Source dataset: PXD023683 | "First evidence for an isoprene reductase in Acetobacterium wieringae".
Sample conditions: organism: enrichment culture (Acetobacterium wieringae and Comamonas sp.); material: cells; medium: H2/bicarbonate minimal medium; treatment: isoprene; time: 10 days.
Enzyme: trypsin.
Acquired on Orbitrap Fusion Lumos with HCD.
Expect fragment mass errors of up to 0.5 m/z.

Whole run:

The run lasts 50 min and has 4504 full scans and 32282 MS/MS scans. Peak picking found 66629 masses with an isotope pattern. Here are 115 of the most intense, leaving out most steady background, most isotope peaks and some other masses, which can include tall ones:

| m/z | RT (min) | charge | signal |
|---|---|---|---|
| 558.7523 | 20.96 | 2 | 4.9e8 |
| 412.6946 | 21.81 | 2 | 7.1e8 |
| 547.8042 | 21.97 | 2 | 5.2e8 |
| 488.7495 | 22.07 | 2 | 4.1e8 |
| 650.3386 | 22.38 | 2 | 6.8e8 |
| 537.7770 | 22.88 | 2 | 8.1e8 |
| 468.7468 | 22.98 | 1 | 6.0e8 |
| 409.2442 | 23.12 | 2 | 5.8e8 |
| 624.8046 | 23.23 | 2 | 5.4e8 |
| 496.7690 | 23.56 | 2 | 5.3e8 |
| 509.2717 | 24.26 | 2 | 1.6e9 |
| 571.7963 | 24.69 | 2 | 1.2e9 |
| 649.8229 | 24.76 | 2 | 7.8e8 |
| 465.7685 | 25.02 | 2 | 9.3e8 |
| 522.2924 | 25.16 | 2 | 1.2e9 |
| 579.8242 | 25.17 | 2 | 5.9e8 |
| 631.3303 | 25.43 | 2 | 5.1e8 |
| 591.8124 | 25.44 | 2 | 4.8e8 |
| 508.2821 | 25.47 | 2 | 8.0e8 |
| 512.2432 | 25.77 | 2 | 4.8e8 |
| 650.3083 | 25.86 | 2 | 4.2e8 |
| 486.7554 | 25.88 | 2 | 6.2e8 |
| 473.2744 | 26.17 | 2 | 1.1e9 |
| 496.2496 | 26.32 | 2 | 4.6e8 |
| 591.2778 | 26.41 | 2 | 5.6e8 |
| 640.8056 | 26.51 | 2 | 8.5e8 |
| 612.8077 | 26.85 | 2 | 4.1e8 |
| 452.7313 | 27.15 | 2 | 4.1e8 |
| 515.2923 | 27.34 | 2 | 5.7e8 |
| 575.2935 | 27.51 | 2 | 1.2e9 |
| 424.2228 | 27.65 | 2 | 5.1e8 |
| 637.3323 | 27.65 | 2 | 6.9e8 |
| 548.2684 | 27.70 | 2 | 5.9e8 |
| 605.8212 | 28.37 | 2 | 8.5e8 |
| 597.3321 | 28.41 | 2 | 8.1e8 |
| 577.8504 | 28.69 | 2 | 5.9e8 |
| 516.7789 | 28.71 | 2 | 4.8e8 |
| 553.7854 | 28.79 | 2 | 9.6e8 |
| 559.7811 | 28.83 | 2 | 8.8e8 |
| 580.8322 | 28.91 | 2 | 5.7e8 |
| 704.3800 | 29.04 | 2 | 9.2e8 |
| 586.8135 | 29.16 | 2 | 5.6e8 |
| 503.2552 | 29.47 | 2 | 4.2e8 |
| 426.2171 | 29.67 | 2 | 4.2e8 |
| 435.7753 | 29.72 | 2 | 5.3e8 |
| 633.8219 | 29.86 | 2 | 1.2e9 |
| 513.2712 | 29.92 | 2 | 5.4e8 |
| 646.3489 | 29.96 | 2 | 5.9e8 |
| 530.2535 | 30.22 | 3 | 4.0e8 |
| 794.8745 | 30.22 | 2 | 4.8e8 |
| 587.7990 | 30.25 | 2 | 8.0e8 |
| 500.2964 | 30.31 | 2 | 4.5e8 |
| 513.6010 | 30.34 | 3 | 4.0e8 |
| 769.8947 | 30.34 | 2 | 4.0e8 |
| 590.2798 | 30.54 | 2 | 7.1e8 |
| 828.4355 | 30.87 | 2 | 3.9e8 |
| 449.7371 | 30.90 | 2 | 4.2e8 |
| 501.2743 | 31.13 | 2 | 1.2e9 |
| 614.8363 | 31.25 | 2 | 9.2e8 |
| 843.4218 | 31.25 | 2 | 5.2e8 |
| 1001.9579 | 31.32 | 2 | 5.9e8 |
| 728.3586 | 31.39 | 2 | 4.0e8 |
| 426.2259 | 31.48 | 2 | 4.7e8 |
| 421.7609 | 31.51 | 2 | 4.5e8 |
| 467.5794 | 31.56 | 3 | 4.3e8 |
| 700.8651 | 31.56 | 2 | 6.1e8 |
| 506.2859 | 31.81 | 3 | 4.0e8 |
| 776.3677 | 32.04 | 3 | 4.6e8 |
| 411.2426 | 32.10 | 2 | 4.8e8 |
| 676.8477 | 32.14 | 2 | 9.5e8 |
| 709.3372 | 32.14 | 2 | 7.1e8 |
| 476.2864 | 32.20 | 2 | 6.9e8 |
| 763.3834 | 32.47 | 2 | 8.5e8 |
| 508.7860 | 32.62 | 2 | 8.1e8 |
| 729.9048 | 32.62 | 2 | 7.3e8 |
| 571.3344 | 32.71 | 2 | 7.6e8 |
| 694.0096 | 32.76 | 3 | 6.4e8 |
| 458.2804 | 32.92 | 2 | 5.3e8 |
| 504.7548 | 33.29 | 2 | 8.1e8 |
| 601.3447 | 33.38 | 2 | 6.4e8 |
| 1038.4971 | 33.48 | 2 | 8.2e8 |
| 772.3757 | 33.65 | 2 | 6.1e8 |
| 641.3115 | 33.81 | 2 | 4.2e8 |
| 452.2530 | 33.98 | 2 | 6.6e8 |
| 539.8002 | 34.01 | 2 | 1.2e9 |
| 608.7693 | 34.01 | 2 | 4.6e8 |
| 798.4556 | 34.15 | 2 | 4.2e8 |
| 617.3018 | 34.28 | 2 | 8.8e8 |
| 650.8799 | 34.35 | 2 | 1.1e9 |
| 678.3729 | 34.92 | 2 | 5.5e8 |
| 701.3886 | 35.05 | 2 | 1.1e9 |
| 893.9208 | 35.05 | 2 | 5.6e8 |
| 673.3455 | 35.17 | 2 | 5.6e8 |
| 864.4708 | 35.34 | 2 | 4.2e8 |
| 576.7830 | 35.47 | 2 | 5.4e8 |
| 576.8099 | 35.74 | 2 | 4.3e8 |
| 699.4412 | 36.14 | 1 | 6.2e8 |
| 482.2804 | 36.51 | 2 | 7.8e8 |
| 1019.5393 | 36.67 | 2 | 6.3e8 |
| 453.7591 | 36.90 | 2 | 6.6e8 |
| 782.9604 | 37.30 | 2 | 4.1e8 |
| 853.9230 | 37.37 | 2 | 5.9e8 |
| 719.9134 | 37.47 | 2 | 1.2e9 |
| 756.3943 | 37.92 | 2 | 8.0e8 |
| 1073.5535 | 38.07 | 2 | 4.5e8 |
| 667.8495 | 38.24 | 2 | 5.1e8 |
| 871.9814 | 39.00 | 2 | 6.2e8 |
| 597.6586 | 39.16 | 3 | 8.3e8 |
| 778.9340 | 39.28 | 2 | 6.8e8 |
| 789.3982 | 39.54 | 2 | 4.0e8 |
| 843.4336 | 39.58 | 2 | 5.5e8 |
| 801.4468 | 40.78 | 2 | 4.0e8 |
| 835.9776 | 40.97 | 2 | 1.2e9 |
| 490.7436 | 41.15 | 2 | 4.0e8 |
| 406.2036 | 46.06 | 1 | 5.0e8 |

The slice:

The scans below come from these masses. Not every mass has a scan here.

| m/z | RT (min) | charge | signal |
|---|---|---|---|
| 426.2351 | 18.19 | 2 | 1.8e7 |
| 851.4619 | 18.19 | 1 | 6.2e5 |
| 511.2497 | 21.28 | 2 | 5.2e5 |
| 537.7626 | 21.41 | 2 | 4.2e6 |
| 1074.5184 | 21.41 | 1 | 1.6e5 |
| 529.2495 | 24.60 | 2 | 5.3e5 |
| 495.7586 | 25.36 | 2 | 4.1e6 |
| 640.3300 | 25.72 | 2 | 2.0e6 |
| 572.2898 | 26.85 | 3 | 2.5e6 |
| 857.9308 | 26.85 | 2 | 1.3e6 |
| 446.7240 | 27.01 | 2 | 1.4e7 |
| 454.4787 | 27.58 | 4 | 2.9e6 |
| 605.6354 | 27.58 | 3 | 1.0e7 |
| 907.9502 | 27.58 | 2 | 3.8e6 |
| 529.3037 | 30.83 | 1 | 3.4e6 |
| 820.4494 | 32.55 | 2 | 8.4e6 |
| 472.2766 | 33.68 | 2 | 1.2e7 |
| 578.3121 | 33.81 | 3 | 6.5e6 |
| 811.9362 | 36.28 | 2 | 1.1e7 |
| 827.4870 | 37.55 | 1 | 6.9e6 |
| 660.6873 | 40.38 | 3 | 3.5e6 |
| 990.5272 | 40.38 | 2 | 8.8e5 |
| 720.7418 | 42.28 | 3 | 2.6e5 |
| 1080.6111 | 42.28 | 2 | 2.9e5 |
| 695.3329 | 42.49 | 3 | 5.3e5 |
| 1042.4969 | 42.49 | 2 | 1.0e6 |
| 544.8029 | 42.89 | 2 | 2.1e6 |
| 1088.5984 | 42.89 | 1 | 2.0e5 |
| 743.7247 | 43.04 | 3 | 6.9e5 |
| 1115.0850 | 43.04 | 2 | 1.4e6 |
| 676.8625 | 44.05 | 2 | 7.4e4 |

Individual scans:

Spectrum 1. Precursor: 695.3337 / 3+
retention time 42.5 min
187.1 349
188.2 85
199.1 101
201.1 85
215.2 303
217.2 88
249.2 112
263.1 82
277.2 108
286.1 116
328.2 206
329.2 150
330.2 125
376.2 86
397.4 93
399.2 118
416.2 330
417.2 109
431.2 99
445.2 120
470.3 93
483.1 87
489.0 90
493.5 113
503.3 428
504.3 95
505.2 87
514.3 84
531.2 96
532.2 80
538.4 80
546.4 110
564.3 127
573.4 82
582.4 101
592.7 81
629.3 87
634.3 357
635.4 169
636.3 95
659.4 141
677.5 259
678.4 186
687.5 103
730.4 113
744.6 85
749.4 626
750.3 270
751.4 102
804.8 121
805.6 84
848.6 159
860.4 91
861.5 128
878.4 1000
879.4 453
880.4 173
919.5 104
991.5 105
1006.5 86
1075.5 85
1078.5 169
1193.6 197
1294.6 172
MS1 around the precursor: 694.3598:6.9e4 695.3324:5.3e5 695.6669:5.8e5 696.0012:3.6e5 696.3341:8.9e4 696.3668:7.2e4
Matched peaks:
- a2, 187.1
- b2, 215.2
- b3, 328.2
- y3, 329.2
- y4-NH3, 399.2
- y4, 416.2
- y4 M+1, 417.2
- y5, 503.3
- y5 M+1, 504.3
- b10-H2O²⁺, 538.4
- y6, 634.3
- y6 M+1, 635.4
- b6-H2O or b12-H2O²⁺, 659.4
- b6, 677.5
- y7, 749.4
- y7 M+1, 750.3
- y8-H2O, 860.4
- y8, 878.4
- y8 M+1, 879.4
- y9, 991.5
- b9, 1006.5
- b10-H2O, 1075.5
- y10, 1078.5
- y11, 1193.6
- y12, 1294.6
Rank 1: TLIFDSLTDSLEDMSSGPR
Certainty: 0.99
Close rivals: nothing close

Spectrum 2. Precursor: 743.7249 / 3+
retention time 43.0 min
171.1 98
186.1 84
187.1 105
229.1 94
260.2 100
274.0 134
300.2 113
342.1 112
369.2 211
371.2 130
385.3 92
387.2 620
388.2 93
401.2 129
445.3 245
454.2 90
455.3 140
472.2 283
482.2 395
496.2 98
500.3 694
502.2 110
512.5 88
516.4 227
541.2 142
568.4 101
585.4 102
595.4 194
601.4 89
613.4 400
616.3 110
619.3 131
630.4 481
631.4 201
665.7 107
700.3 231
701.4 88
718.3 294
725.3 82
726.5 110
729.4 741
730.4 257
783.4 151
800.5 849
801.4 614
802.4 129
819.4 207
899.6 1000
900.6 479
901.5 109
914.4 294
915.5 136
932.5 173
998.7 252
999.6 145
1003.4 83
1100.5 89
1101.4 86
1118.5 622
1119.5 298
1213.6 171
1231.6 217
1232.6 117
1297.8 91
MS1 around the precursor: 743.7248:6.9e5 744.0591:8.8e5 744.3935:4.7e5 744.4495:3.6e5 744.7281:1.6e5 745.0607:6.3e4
Matched peaks:
- y2, 260.2
- y4, 445.3
- y5, 516.4
- y6-NH3 or y12²⁺, 613.4
- b12²⁺, 616.3
- b6, 619.3
- y6, 630.4
- y6 M+1, 631.4
- b7-H2O, 700.3
- b7-H2O M+1, 701.4
- b7, 718.3
- y7, 729.4
- y7 M+1, 730.4
- y8, 800.5
- b8, 819.4
- y9, 899.6
- y9 M+1, 900.6
- b9-H2O, 914.4
- b9-H2O M+1, 915.5
- b9, 932.5
- y10, 998.7
- y10 M+1, 999.6
- b10, 1003.4
- b11-H2O, 1100.5
- b11, 1118.5
- b11 M+1, 1119.5
- b12, 1231.6
- b12 M+1, 1232.6
- y13, 1297.8
Rank 1: SGETEDVTIADLVVAVNAGQIK
Certainty: 0.99
Close rivals: nothing close

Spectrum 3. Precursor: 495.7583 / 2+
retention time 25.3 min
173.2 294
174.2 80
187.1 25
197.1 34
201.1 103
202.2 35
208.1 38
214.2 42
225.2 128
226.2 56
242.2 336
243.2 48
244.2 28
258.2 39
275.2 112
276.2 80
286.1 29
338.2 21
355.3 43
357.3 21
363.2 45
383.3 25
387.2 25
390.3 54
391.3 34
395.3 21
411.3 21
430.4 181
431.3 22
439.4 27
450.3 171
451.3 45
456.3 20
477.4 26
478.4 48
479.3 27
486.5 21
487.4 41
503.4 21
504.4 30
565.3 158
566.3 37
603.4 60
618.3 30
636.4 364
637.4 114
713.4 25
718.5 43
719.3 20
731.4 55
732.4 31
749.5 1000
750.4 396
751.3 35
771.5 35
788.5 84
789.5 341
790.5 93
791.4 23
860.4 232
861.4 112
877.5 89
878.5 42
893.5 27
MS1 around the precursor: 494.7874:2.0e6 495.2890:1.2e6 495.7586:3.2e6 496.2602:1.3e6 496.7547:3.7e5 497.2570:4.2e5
Matched peaks:
- a2, 214.2
- b2-NH3, 225.2
- b2, 242.2
- y2-H2O, 258.2
- y2, 276.2
- b3-NH3, 338.2
- b3, 355.3
- y3, 363.2
- y8-H2O²⁺, 430.4
- y4, 450.3
- y4 M+1, 451.3
- y5, 565.3
- y5 M+1, 566.3
- y6-H2O, 618.3
- y6, 636.4
- y6 M+1, 637.4
- y7-H2O, 731.4
- y7, 749.5
- y7 M+1, 750.4
- y8-NH3, 860.4
- y8-NH3 M+1, 861.4
- y8, 877.5
- y8 M+1, 878.5
Rank 1: LQLADSSEK
Certainty: 0.99
Close rivals: nothing close

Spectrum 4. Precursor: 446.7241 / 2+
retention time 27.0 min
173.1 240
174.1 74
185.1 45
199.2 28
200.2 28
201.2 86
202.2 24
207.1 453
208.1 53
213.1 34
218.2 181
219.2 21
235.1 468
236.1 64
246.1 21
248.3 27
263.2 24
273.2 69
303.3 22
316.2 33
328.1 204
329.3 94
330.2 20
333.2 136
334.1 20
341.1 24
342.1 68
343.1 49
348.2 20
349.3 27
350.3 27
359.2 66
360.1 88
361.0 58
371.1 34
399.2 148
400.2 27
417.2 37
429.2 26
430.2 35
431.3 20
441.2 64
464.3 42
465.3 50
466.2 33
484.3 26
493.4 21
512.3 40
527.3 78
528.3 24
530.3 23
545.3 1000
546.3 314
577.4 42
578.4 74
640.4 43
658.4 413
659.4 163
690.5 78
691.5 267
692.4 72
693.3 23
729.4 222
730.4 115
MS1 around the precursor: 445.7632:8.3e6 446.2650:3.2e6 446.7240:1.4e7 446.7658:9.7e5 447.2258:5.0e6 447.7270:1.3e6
Matched peaks:
- y2-NH3, 201.2
- a2, 207.1
- y2, 218.2
- b2, 235.1
- y3-NH3, 316.2
- y3, 333.2
- b3, 348.2
- y4-H2O, 430.2
- y5-H2O, 527.3
- y5, 545.3
- y5 M+1, 546.3
- y6-H2O, 640.4
- y6, 658.4
- y6 M+1, 659.4
- y7, 729.4
- y7 M+1, 730.4
Rank 1: YALPDDAK
Certainty: 0.80
Close rivals: nothing close

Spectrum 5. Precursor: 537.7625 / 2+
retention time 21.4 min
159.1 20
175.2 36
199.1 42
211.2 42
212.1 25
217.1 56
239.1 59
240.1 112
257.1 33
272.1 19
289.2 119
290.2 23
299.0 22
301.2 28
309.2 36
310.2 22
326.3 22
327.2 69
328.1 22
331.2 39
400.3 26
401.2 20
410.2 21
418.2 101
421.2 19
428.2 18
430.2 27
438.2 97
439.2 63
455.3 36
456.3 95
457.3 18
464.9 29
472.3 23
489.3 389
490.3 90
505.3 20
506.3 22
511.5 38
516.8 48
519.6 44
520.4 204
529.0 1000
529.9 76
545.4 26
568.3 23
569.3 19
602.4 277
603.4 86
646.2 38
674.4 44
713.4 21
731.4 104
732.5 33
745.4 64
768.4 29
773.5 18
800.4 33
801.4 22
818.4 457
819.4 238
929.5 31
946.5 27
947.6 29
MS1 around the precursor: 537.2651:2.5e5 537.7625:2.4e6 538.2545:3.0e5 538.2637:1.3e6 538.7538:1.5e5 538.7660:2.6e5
Matched peaks:
- y1, 175.2
- b2-H2O, 239.1
- b2-NH3, 240.1
- b2, 257.1
- y2-NH3, 272.1
- y2, 289.2
- b3-H2O, 326.3
- b3-NH3, 327.2
- y3-H2O, 400.3
- y3, 418.2
- b4-H2O, 455.3
- b4-NH3, 456.3
- b4-NH3 M+1, 457.3
- y4-NH3, 472.3
- y4, 489.3
- y4 M+1, 490.3
- precursor-H2O²⁺, 529.0
- b5-H2O, 568.3
- y5, 602.4
- y5 M+1, 603.4
- y6-H2O, 713.4
- y6, 731.4
- y6 M+1, 732.5
- b7-H2O, 768.4
- y7-H2O, 800.4
- y7, 818.4
- y7 M+1, 819.4
- y8-NH3, 929.5
- y8, 946.5
Rank 1: QQSEIAENR
Certainty: 0.99
Close rivals: nothing close

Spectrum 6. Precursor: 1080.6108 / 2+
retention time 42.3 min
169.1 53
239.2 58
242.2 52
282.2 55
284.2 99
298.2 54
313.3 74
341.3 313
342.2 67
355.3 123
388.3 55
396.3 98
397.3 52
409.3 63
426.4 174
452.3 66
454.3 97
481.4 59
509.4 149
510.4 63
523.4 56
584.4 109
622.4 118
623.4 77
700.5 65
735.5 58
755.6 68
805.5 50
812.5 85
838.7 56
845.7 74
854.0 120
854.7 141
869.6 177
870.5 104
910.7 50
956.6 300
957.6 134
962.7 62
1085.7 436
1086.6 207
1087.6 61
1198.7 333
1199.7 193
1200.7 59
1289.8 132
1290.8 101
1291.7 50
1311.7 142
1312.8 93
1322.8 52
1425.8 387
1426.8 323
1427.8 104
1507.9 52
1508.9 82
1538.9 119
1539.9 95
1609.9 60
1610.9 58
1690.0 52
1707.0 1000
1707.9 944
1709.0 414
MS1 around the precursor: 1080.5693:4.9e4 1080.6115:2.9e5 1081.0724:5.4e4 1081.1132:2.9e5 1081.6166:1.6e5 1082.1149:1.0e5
Matched peaks:
- b3, 284.2
- a4, 313.3
- b4, 341.3
- y4, 388.3
- a5, 426.4
- b5, 454.3
- a6, 523.4
- y6, 584.4
- b7, 622.4
- b8, 735.5
- y8, 755.6
- y17²⁺, 805.5
- y9, 812.5
- y18²⁺, 854.0
- y10, 869.6
- y10 M+1, 870.5
- y19²⁺, 910.7
- y11, 956.6
- y11 M+1, 957.6
- b10, 962.7
- y12, 1085.7
- y12 M+1, 1086.6
- y13, 1198.7
- y13 M+1, 1199.7
- y14, 1311.7
- y14 M+1, 1312.8
- y15, 1425.8
- y15 M+1, 1426.8
- y16, 1538.9
- y16 M+1, 1539.9
- y17, 1609.9
- y17 M+1, 1610.9
- y18-NH3, 1690.0
- y18, 1707.0
- y18 M+1, 1707.9
Rank 1: AVLGLPAINLIESGGGNPVAAAR
Certainty: 0.99
Close rivals: nothing close

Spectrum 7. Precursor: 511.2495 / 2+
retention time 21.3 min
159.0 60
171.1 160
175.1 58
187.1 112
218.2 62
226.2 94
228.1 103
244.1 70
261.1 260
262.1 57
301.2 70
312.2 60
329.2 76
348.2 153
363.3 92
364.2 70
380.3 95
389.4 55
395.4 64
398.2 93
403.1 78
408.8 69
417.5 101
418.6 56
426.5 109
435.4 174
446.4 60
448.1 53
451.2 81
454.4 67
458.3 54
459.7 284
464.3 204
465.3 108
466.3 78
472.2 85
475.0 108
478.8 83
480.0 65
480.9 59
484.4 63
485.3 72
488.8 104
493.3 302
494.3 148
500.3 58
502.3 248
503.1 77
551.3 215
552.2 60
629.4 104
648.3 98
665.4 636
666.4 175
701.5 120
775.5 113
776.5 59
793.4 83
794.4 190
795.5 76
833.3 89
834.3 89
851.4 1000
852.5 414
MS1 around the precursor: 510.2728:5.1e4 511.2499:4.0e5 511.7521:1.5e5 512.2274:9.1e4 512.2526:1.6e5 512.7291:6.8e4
Matched peaks:
- b2, 171.1
- y1, 175.1
- b3, 228.1
- y2-H2O, 244.1
- a4, 329.2
- y3, 363.3
- y8²⁺, 426.5
- y4, 464.3
- precursor-H2O²⁺, 502.3
- y5, 551.3
- y5 M+1, 552.2
- y6-NH3, 648.3
- y6, 665.4
- y6 M+1, 666.4
- y7, 794.4
- y7 M+1, 795.5
- y8, 851.4
- y8 M+1, 852.5
Rank 1: GLGENSTTSR
Certainty: 0.99
Close rivals: nothing close

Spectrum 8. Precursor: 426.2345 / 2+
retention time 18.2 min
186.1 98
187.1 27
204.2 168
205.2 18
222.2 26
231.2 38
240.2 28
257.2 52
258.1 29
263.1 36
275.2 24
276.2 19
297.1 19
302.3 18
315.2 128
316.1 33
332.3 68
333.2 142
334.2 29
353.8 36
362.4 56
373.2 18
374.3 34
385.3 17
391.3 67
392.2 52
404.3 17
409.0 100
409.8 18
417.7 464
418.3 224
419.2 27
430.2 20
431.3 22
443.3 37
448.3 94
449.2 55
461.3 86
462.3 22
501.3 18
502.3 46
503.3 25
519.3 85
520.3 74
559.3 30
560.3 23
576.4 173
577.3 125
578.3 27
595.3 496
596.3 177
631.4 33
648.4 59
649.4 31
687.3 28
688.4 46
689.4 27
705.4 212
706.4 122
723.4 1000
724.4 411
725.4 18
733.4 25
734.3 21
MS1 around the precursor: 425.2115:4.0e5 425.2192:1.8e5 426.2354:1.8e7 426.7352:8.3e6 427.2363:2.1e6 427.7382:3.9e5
Matched peaks:
- y2-H2O, 186.1
- y2, 204.2
- b2-NH3, 240.2
- b2, 257.2
- y3-H2O, 315.2
- y3, 333.2
- b3, 404.3
- precursor-H2O²⁺, 417.7
- y4-H2O, 430.2
- y4-NH3, 431.3
- y4, 448.3
- b4-H2O, 501.3
- b4-NH3, 502.3
- b4, 519.3
- y5, 595.3
- y5 M+1, 596.3
- b5-NH3, 631.4
- b5, 648.4
- b5 M+1, 649.4
- b6-H2O, 687.3
- b6-NH3, 688.4
- b6-NH3 M+1, 689.4
- b6, 705.4
- y6, 723.4
- y6 M+1, 724.4
Rank 1: KKFDEGK
Certainty: 0.90
Close rivals: nothing close

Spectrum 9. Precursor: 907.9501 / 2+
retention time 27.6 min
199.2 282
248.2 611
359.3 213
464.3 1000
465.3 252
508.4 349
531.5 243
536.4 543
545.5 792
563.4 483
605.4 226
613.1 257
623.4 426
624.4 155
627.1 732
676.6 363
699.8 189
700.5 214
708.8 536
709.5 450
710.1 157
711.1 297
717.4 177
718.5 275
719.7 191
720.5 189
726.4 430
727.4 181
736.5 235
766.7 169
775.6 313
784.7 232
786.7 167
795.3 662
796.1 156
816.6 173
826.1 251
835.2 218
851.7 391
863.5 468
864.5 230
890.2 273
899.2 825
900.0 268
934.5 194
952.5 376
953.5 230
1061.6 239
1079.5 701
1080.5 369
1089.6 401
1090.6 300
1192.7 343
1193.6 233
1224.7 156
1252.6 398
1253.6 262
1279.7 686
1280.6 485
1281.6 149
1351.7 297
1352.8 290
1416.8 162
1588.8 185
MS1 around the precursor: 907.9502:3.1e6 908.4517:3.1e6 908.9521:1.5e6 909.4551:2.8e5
Matched peaks:
- a2, 199.2
- y2, 248.2
- y3-H2O, 359.3
- y4, 464.3
- y4 M+1, 465.3
- y9-H2O²⁺, 531.5
- b5, 536.4
- b10²⁺, 545.5
- y5, 563.4
- b6-H2O, 605.4
- b6, 623.4
- b6 M+1, 624.4
- b11²⁺, 627.1
- b12²⁺, 676.6
- y12²⁺, 708.8
- b7-H2O, 718.5
- y6, 726.4
- y6 M+1, 727.4
- b7, 736.5
- y13²⁺, 766.7
- y14²⁺, 795.3
- b15²⁺, 835.2
- y15²⁺, 851.7
- y7, 863.5
- y7 M+1, 864.5
- precursor-H2O²⁺, 899.2
- b9-H2O, 934.5
- b9, 952.5
- b9 M+1, 953.5
- a10 or y9-H2O, 1061.6
- y9, 1079.5
- y9 M+1, 1080.5
- b10, 1089.6
- b10 M+1, 1090.6
- y10, 1192.7
- y10 M+1, 1193.6
- a11, 1224.7
- b11, 1252.6
- b11 M+1, 1253.6
- y11, 1279.7
- y11 M+1, 1280.6
- b12, 1351.7
- b12 M+1, 1352.8
- y12, 1416.8
- y14, 1588.8
Rank 1: LLGDHSISEHYVSETK
Certainty: 0.99
Close rivals: nothing close

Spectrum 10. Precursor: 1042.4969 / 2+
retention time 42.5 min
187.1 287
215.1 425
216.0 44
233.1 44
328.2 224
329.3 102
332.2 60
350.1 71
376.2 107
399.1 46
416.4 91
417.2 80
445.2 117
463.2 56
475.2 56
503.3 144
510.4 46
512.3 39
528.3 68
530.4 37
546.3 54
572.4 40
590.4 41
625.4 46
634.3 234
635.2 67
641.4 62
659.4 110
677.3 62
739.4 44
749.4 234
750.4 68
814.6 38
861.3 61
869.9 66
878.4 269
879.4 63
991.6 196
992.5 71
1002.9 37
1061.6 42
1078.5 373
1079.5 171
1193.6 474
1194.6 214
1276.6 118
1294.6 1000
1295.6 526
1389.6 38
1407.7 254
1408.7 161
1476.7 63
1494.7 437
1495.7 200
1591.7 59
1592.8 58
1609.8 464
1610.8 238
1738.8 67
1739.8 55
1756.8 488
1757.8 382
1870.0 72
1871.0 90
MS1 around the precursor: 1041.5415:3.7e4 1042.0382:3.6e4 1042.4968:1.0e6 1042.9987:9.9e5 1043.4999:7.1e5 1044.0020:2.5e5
The same neutral mass as scan 1, in a different charge state and at about the same time. Recurring here: scan 1's y5, y6, y7, y8, y9, y10, y11 and y12.
Matched peaks:
- a2, 187.1
- b2, 215.1
- b3, 328.2
- y3, 329.3
- y4, 416.4
- b4, 475.2
- y5, 503.3
- b5-H2O, 572.4
- b5, 590.4
- y6, 634.3
- y6 M+1, 635.2
- b6-H2O, 659.4
- b6, 677.3
- y7, 749.4
- y7 M+1, 750.4
- y16-H2O²⁺, 869.9
- y8, 878.4
- y8 M+1, 879.4
- y9, 991.6
- y9 M+1, 992.5
- y10-NH3, 1061.6
- y10, 1078.5
- y10 M+1, 1079.5
- y11, 1193.6
- y11 M+1, 1194.6
- y12-H2O, 1276.6
- y12, 1294.6
- y12 M+1, 1295.6
- y13-H2O, 1389.6
- y13, 1407.7
- y13 M+1, 1408.7
- y14-H2O, 1476.7
- y14, 1494.7
- y14 M+1, 1495.7
- y15-H2O, 1591.7
- y15, 1609.8
- y15 M+1, 1610.8
- y16-H2O, 1738.8
- y16, 1756.8
- y16 M+1, 1757.8
- y17, 1870.0
- y17 M+1, 1871.0
Rank 1: TLIFDSLTDSLEDMSSGPR
Certainty: 0.99
Close rivals: nothing close

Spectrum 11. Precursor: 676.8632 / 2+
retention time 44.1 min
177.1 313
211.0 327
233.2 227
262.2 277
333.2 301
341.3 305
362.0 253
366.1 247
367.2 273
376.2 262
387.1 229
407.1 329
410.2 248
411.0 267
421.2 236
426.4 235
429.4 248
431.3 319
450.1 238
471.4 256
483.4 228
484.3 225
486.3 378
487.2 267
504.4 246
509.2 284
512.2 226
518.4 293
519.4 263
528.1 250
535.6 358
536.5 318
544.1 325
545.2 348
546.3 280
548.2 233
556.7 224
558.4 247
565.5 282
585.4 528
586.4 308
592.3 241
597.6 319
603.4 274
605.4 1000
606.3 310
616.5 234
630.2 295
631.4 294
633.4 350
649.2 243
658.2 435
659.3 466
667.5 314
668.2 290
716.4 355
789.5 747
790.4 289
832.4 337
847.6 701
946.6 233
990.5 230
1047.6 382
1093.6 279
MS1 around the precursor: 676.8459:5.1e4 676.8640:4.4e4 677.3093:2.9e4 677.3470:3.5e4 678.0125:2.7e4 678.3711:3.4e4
Matched peaks: none made
Rank 1: not identified

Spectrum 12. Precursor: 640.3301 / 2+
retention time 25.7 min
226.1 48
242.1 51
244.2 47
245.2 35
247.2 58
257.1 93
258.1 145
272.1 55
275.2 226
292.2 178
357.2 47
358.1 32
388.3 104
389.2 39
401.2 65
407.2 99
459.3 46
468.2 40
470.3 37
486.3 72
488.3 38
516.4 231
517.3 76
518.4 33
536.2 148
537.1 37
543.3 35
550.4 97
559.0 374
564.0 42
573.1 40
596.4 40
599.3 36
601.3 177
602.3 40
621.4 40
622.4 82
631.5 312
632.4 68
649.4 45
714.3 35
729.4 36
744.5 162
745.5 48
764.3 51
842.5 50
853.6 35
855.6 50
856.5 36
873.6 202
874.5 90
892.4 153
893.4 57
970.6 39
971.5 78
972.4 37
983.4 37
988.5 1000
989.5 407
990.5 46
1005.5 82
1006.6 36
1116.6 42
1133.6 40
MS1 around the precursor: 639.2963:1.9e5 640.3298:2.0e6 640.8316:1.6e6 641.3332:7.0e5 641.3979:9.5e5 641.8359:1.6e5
Matched peaks:
- y2-H2O, 257.1
- y2-NH3, 258.1
- y2 or b2-NH3, 275.2
- b2, 292.2
- y3, 388.3
- b3, 407.2
- y4, 459.3
- y5, 516.4
- y5 M+1, 517.3
- b4, 536.2
- b4 M+1, 537.1
- y10²⁺, 559.0
- a5, 621.4
- b5, 649.4
- y7, 744.5
- y7 M+1, 745.5
- b6, 764.3
- y8-H2O, 855.6
- y8, 873.6
- y8 M+1, 874.5
- b8, 892.4
- b8 M+1, 893.4
- y9-H2O, 970.6
- y9-NH3, 971.5
- y9-NH3 M+1, 972.4
- y9, 988.5
- y9 M+1, 989.5
- b9, 1005.5
- b9 M+1, 1006.6
- b10, 1133.6
Rank 1: YKDEIDGAIQK
Certainty: 0.99
Close rivals: nothing close

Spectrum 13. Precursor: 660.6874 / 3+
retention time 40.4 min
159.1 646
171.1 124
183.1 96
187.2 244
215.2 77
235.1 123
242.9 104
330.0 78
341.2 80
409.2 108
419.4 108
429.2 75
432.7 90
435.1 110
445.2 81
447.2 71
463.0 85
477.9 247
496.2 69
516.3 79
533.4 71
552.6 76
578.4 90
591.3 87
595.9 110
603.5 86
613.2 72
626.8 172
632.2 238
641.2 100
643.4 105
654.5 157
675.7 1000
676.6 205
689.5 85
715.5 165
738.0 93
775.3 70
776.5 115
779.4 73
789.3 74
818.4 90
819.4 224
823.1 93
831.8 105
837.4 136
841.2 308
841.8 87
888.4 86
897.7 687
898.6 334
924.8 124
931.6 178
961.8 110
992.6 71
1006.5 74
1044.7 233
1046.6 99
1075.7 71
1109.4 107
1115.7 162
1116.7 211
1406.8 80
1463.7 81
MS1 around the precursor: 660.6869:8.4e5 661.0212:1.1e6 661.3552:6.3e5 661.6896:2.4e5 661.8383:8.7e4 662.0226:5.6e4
Matched peaks:
- a2, 159.1
- b2, 187.2
- b4²⁺, 215.2
- b4, 429.2
- b5, 516.3
- b6-H2O, 613.2
- y12²⁺, 626.8
- y13²⁺, 675.7
- y7, 689.5
- y15²⁺, 776.5
- y8, 818.4
- a8, 837.4
- y16²⁺, 841.2
- y17²⁺, 897.7
- y9, 931.6
- y10, 1044.7
- y11, 1115.7
Rank 1: SVLESDPHALIEGMLIGAK
Certainty: 0.99
Close rivals: nothing close

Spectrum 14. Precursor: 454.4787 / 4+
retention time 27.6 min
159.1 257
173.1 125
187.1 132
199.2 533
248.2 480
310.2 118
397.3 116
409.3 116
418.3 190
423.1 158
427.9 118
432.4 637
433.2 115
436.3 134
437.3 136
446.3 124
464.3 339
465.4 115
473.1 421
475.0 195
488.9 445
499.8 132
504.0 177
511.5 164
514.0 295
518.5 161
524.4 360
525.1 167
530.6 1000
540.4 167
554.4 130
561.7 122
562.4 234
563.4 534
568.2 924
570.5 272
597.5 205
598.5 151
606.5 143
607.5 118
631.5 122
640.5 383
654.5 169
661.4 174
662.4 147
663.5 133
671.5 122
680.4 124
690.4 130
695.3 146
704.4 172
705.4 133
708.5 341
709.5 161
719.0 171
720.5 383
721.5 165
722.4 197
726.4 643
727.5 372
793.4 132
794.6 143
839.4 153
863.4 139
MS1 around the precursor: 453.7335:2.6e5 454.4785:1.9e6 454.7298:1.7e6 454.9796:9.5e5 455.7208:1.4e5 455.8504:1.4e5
Same neutral mass as scan 9, in a different charge state and at about the same time. Recurring here: that scan's y2, y4, y5, y6 and y7.
Matched peaks:
- a2, 199.2
- y2, 248.2
- y7²⁺, 432.4
- y4-H2O, 446.3
- y4, 464.3
- y4 M+1, 465.4
- y12³⁺, 473.1
- y14³⁺, 530.6
- y9²⁺, 540.4
- y5, 563.4
- y15³⁺, 568.2
- y11²⁺, 640.5
- y6, 726.4
- y6 M+1, 727.5
- y7, 863.4
Rank 1: LLGDHSISEHYVSETK
Certainty: 0.99
Close rivals: nothing close

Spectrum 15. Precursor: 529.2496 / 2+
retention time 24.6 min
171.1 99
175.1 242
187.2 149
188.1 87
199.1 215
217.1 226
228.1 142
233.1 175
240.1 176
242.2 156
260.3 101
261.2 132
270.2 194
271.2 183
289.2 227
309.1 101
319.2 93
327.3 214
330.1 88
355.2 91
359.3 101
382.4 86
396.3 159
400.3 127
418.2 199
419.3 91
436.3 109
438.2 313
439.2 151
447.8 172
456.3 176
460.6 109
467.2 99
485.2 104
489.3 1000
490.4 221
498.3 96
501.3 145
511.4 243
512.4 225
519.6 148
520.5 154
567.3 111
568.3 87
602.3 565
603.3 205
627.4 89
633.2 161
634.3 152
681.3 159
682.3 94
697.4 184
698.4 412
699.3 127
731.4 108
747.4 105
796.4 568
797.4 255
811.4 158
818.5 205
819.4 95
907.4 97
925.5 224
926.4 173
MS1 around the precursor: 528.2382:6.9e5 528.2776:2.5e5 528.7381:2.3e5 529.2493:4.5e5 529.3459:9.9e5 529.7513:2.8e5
Relative to scan 5, this peptide measures about 17.03 Da lighter. Recurring here: scan 5's y1, y2, y3, y4, y5, y6 and y7. Shifted by that mass: that scan's b2 to 240.1.
Matched peaks:
- y1, 175.1
- b2, 240.1
- y2, 289.2
- b3-H2O, 309.1
- b3, 327.3
- y3, 418.2
- b4-H2O, 438.2
- b4, 456.3
- y4, 489.3
- y4 M+1, 490.4
- precursor-H2O²⁺, 520.5
- y5, 602.3
- y5 M+1, 603.3
- y6, 731.4
- y7, 818.5
- y7 M+1, 819.4
Rank 1: [Gln->pyro-Glu]-QQSEIAENR
Certainty: 0.99
Close rivals: nothing close

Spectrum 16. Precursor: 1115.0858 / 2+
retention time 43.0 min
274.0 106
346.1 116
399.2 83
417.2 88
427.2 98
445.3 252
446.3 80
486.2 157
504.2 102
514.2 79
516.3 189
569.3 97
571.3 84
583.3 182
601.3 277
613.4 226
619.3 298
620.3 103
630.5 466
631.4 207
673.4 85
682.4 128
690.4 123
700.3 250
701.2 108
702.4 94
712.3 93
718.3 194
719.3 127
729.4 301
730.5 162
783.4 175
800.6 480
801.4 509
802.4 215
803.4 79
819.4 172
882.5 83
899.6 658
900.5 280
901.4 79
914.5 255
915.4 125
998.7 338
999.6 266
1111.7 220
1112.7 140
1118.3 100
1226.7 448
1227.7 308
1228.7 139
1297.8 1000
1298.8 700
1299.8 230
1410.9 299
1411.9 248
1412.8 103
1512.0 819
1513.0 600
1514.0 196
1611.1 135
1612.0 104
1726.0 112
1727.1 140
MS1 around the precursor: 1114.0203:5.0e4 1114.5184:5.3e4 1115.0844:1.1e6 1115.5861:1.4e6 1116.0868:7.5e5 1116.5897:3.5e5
The same neutral mass as scan 2, at another charge and at about the same time. The peaks in common include that scan's y4, y5, y6, y7, y8, y9, y10 and y13.
Matched peaks:
- b3, 274.0
- y4, 445.3
- y4 M+1, 446.3
- b5-H2O, 486.2
- b5, 504.2
- y5, 516.3
- b6-H2O, 601.3
- y6-NH3, 613.4
- b6, 619.3
- b6 M+1, 620.3
- y6, 630.5
- y6 M+1, 631.4
- a7, 690.4
- b7-H2O, 700.3
- b7-H2O M+1, 701.2
- b7, 718.3
- y7, 729.4
- y7 M+1, 730.5
- y8-NH3, 783.4
- y8, 800.6
- b8-H2O, 801.4
- b8-H2O M+1, 802.4
- b8, 819.4
- y9-NH3, 882.5
- y9, 899.6
- y9 M+1, 900.5
- b9-H2O, 914.5
- b9-H2O M+1, 915.4
- y10, 998.7
- y10 M+1, 999.6
- y11, 1111.7
- y11 M+1, 1112.7
- y12, 1226.7
- y12 M+1, 1227.7
- y13, 1297.8
- y13 M+1, 1298.8
- y14, 1410.9
- y14 M+1, 1411.9
- y15, 1512.0
- y15 M+1, 1513.0
- y16, 1611.1
- y16 M+1, 1612.0
- y17, 1726.0
- y17 M+1, 1727.1
Rank 1: SGETEDVTIADLVVAVNAGQIK
Certainty: 0.99
Close rivals: nothing close

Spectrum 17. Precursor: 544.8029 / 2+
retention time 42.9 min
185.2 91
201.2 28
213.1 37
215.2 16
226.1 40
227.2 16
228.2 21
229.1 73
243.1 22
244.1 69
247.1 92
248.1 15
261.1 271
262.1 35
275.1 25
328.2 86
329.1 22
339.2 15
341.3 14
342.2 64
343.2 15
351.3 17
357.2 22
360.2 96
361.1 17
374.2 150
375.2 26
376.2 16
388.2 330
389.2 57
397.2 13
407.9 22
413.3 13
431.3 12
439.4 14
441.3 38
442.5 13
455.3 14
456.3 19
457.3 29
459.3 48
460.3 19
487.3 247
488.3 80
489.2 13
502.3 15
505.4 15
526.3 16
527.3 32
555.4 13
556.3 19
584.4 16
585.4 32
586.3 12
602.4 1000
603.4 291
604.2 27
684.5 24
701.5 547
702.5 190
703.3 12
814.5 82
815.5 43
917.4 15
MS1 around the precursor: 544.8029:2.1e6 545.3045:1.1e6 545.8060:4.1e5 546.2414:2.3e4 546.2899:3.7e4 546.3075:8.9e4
Matched peaks:
- y2-H2O, 243.1
- a2, 247.1
- y2, 261.1
- b2, 275.1
- y3-NH3, 357.2
- a3, 360.2
- y3, 374.2
- y3 M+1, 375.2
- b3, 388.2
- b3 M+1, 389.2
- y7²⁺, 407.9
- a4, 459.3
- y4, 487.3
- y4 M+1, 488.3
- y5, 602.4
- y5 M+1, 603.4
- y6-NH3, 684.5
- y6, 701.5
- y6 M+1, 702.5
- y7, 814.5
- y7 M+1, 815.5
Rank 1: [Gln->pyro-Glu]-QYLVDLLNK
Certainty: 0.99
Close rivals: nothing close

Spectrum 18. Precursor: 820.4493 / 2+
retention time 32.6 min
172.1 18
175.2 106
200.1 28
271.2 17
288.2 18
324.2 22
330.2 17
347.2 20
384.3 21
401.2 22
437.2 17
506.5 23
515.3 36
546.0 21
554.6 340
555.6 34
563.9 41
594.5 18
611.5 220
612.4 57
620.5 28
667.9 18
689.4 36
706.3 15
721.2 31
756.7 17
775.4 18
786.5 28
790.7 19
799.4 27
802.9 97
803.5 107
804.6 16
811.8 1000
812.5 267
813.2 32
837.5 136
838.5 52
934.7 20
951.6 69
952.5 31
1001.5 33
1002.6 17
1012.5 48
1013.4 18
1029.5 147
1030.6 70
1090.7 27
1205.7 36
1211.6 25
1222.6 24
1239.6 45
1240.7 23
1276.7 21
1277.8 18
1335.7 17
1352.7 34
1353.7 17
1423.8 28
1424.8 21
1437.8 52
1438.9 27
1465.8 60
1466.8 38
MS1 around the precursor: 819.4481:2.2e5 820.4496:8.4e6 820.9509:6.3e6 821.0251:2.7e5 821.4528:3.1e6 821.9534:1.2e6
Matched peaks:
- a2, 172.1
- y1, 175.2
- b2, 200.1
- b3, 347.2
- y3-NH3, 384.3
- b5-H2O, 515.3
- y9²⁺, 554.6
- y5, 611.5
- y5 M+1, 612.4
- b6, 689.4
- b7-NH3, 786.5
- b7, 803.5
- b7 M+1, 804.6
- precursor-H2O²⁺, 811.8
- y7, 837.5
- y7 M+1, 838.5
- y8, 951.6
- y8 M+1, 952.5
- a9, 1001.5
- b9-NH3, 1012.5
- b9-NH3 M+1, 1013.4
- b9, 1029.5
- b9 M+1, 1030.6
- y9-NH3, 1090.7
- y10-NH3, 1205.7
- a11, 1211.6
- b11, 1239.6
- b11 M+1, 1240.7
- y11-NH3, 1276.7
- y11-NH3 M+1, 1277.8
- b12-NH3, 1335.7
- b12, 1352.7
- b12 M+1, 1353.7
- y12-NH3, 1423.8
- y12-NH3 M+1, 1424.8
- a13, 1437.8
- b13, 1465.8
- b13 M+1, 1466.8
Rank 1: QAFADRNPEPILLR
Certainty: 0.99
Close rivals: nothing close

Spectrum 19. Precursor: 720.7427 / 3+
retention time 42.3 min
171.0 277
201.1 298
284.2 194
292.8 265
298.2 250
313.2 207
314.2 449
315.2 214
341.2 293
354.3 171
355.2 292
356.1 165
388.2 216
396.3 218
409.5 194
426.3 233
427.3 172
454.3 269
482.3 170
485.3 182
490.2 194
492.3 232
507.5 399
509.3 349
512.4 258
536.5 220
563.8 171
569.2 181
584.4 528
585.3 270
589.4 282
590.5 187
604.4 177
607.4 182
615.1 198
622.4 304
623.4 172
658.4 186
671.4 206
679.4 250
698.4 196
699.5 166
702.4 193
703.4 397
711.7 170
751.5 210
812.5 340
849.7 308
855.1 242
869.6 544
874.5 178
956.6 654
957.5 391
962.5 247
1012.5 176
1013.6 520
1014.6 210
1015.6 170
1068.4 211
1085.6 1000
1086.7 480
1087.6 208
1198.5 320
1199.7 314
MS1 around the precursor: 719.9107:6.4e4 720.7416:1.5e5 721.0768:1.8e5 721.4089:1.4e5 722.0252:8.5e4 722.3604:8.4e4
Same neutral mass as scan 6, in a different charge state and at about the same time. Shared peaks include that scan's b10, y4, y6, y9, y10, y11, y12 and y13.
Matched peaks:
- b2, 171.0
- b3, 284.2
- y6²⁺, 292.8
- b4, 341.2
- y4, 388.2
- b5, 454.3
- y6, 584.4
- y6 M+1, 585.3
- b7-H2O, 604.4
- b7, 622.4
- y7, 698.4
- b15²⁺, 703.4
- y9, 812.5
- b9, 849.7
- y10, 869.6
- y11, 956.6
- y11 M+1, 957.5
- b10, 962.5
- y12, 1085.6
- y12 M+1, 1086.7
- y13, 1198.5
Rank 1: AVLGLPAINLIESGGGNPVAAAR
Certainty: 0.99
Close rivals: nothing close

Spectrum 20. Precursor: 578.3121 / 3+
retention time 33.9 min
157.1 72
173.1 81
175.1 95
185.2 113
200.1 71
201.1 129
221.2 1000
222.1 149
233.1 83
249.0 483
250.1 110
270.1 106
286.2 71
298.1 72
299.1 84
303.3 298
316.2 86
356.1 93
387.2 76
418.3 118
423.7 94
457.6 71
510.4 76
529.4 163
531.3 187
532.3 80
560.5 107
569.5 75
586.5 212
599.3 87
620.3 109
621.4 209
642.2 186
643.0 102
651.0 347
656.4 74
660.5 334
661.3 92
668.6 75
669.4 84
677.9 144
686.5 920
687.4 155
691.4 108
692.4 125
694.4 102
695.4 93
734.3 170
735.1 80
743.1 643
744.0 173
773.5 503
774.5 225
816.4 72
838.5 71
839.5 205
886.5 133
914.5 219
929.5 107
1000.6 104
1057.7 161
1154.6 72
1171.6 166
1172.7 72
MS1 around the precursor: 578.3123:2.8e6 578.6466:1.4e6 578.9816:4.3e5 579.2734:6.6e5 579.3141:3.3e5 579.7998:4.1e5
Matched peaks:
- y1-H2O, 157.1
- y1, 175.1
- a2, 221.2
- b2, 249.0
- y2-NH3, 286.2
- y2, 303.3
- y6²⁺, 387.2
- y3, 418.3
- y9²⁺, 529.4
- y4, 531.3
- y4 M+1, 532.3
- y10²⁺, 586.5
- y11²⁺, 651.0
- y5, 660.5
- y5 M+1, 661.3
- y12²⁺, 686.5
- y13²⁺, 743.1
- y6, 773.5
- y6 M+1, 774.5
- y14²⁺, 816.4
- y7, 886.5
- y8, 1000.6
- y9, 1057.7
- y10-NH3, 1154.6
- y10, 1171.6
- y10 M+1, 1172.7
Rank 1: TFIAENGNILEIDKR
Certainty: 0.99
Close rivals: nothing close

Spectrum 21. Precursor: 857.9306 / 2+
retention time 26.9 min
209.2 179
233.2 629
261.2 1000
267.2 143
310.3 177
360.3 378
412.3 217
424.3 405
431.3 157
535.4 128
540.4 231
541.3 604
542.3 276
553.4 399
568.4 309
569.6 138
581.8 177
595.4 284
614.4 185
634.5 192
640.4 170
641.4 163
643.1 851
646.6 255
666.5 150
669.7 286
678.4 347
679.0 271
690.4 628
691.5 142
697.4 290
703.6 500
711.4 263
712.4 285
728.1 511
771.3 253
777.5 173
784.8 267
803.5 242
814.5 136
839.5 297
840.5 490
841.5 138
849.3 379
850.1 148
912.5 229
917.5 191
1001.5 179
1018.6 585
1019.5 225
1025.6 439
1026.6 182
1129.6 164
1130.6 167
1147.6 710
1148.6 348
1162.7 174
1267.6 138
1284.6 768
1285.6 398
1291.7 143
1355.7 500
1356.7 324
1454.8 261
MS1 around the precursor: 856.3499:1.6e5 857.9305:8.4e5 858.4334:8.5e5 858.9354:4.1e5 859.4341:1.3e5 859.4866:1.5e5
Matched peaks:
- a2, 233.2
- b2, 261.2
- y2, 310.3
- b3, 360.3
- y3, 424.3
- b4, 431.3
- y4-H2O, 535.4
- a5, 540.4
- y4, 553.4
- b5, 568.4
- y10²⁺, 643.1
- b11²⁺, 646.6
- y11²⁺, 678.4
- y5, 690.4
- y5 M+1, 691.5
- b6, 697.4
- b12²⁺, 703.6
- y12²⁺, 728.1
- y6, 803.5
- precursor-H2O²⁺, 849.3
- b8, 912.5
- y7, 917.5
- y8-NH3, 1001.5
- y8, 1018.6
- y8 M+1, 1019.5
- b9, 1025.6
- b9 M+1, 1026.6
- y9-H2O, 1129.6
- y9-NH3, 1130.6
- y9, 1147.6
- y9 M+1, 1148.6
- b10, 1162.7
- y10-NH3, 1267.6
- y10, 1284.6
- y10 M+1, 1285.6
- b11, 1291.7
- y11, 1355.7
- y11 M+1, 1356.7
- y12, 1454.8
Rank 1: FLVAHETNIHENYK
Certainty: 0.99
Close rivals: nothing close

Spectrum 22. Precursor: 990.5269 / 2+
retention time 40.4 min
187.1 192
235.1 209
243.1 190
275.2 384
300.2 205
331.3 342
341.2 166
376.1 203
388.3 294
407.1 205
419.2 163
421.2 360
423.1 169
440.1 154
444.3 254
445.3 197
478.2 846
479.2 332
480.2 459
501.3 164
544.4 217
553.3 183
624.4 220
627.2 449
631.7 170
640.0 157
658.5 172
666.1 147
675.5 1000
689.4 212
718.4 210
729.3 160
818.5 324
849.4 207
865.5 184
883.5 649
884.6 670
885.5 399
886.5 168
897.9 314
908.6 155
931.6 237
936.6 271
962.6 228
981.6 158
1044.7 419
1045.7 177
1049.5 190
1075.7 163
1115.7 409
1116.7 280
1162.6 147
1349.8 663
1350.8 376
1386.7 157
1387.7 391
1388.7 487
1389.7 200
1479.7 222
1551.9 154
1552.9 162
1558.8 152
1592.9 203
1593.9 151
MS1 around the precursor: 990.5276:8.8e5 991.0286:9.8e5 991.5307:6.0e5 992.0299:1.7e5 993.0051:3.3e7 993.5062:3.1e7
The same neutral mass as scan 13, in a different charge state and at about the same time. The peaks in common include scan 13's y7, y8, y9, y10, y11, y12²⁺, y13²⁺ and y17²⁺.
Matched peaks:
- b2, 187.1
- y3, 275.2
- b3, 300.2
- y4, 388.3
- y5, 501.3
- y12²⁺, 627.2
- y13²⁺, 675.5
- y7, 689.4
- y8, 818.5
- b8, 865.5
- y17²⁺, 897.9
- y9, 931.6
- b9, 936.6
- precursor-H2O²⁺, 981.6
- y10, 1044.7
- y10 M+1, 1045.7
- b10, 1049.5
- y11, 1115.7
- y11 M+1, 1116.7
- b11, 1162.6
- y13, 1349.8
- y13 M+1, 1350.8
- b14, 1479.7
- y15, 1551.9
- y15 M+1, 1552.9
- b15, 1592.9
- b15 M+1, 1593.9
Rank 1: SVLESDPHALIEGMLIGAK
Certainty: 0.99
Close rivals: nothing close

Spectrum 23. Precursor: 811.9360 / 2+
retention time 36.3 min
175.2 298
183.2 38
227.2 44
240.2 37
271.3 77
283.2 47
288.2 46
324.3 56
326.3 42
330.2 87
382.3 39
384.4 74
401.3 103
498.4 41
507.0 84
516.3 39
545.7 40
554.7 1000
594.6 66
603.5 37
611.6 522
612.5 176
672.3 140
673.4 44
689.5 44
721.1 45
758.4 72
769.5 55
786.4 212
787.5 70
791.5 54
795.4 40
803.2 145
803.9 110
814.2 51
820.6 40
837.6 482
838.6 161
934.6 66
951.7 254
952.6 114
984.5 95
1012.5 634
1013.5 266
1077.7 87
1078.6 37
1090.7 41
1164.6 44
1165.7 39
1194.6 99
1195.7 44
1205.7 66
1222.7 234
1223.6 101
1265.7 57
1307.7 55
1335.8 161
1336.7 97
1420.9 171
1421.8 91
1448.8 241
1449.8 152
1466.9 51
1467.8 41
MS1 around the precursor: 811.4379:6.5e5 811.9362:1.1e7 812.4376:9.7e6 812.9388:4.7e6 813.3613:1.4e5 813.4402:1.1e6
Compared with scan 18, this peptide measures about 17.03 Da lighter. Recurring here: scan 18's y1, y5, y7, y8 and y9²⁺. Moved by the same mass: that scan's b2 to 183.2, b3 to 330.2, b6 to 672.3, b7 to 786.4, b9 to 1012.5.
Matched peaks:
- y1, 175.2
- b2, 183.2
- y2-NH3, 271.3
- y2, 288.2
- b3, 330.2
- b4 or y3, 401.3
- b5-H2O, 498.4
- b9²⁺, 507.0
- b5, 516.3
- y9²⁺, 554.7
- y5-NH3, 594.6
- y5, 611.6
- y5 M+1, 612.5
- b6, 672.3
- b6 M+1, 673.4
- y12²⁺, 721.1
- a7, 758.4
- b7-NH3, 769.5
- b7, 786.4
- b7 M+1, 787.5
- precursor-H2O²⁺, 803.2
- y7-NH3, 820.6
- y7, 837.6
- y7 M+1, 838.6
- y8-NH3, 934.6
- y8, 951.7
- y8 M+1, 952.6
- b9, 1012.5
- b9 M+1, 1013.5
- y9-NH3, 1090.7
- a11, 1194.6
- b11, 1222.7
- b11 M+1, 1223.6
- a12, 1307.7
- b12, 1335.8
- b12 M+1, 1336.7
- a13, 1420.9
- b13, 1448.8
- b13 M+1, 1449.8
Rank 1: [Gln->pyro-Glu]-QAFADRNPEPILLR
Certainty: 0.99
Close rivals: nothing close

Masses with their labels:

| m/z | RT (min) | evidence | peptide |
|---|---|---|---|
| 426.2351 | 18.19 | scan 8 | KKFDEGK |
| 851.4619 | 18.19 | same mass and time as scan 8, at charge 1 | KKFDEGK |
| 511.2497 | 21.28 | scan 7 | GLGENSTTSR |
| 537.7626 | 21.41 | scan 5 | QQSEIAENR |
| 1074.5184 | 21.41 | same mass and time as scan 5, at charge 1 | QQSEIAENR |
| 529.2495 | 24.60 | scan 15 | [Gln->pyro-Glu]-QQSEIAENR |
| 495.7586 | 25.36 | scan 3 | LQLADSSEK |
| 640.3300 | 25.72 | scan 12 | YKDEIDGAIQK |
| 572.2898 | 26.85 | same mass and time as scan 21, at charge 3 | FLVAHETNIHENYK |
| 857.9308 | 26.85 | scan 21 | FLVAHETNIHENYK |
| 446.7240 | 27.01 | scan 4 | YALPDDAK (uncertain) |
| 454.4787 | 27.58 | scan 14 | LLGDHSISEHYVSETK |
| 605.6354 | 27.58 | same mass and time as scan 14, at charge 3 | LLGDHSISEHYVSETK |
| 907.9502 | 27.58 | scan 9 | LLGDHSISEHYVSETK |
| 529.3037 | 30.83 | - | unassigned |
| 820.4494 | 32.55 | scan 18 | QAFADRNPEPILLR |
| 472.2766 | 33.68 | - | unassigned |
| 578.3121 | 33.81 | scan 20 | TFIAENGNILEIDKR |
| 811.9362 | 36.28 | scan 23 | [Gln->pyro-Glu]-QAFADRNPEPILLR |
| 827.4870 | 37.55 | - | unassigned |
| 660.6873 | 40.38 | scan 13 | SVLESDPHALIEGMLIGAK |
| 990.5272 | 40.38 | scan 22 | SVLESDPHALIEGMLIGAK |
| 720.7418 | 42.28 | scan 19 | AVLGLPAINLIESGGGNPVAAAR |
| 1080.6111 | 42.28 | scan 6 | AVLGLPAINLIESGGGNPVAAAR |
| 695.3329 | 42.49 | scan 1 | TLIFDSLTDSLEDMSSGPR |
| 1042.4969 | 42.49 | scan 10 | TLIFDSLTDSLEDMSSGPR |
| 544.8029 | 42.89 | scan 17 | [Gln->pyro-Glu]-QYLVDLLNK |
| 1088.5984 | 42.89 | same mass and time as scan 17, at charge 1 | [Gln->pyro-Glu]-QYLVDLLNK |
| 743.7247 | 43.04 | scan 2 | SGETEDVTIADLVVAVNAGQIK |
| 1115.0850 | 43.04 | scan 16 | SGETEDVTIADLVVAVNAGQIK |
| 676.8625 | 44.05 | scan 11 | unassigned |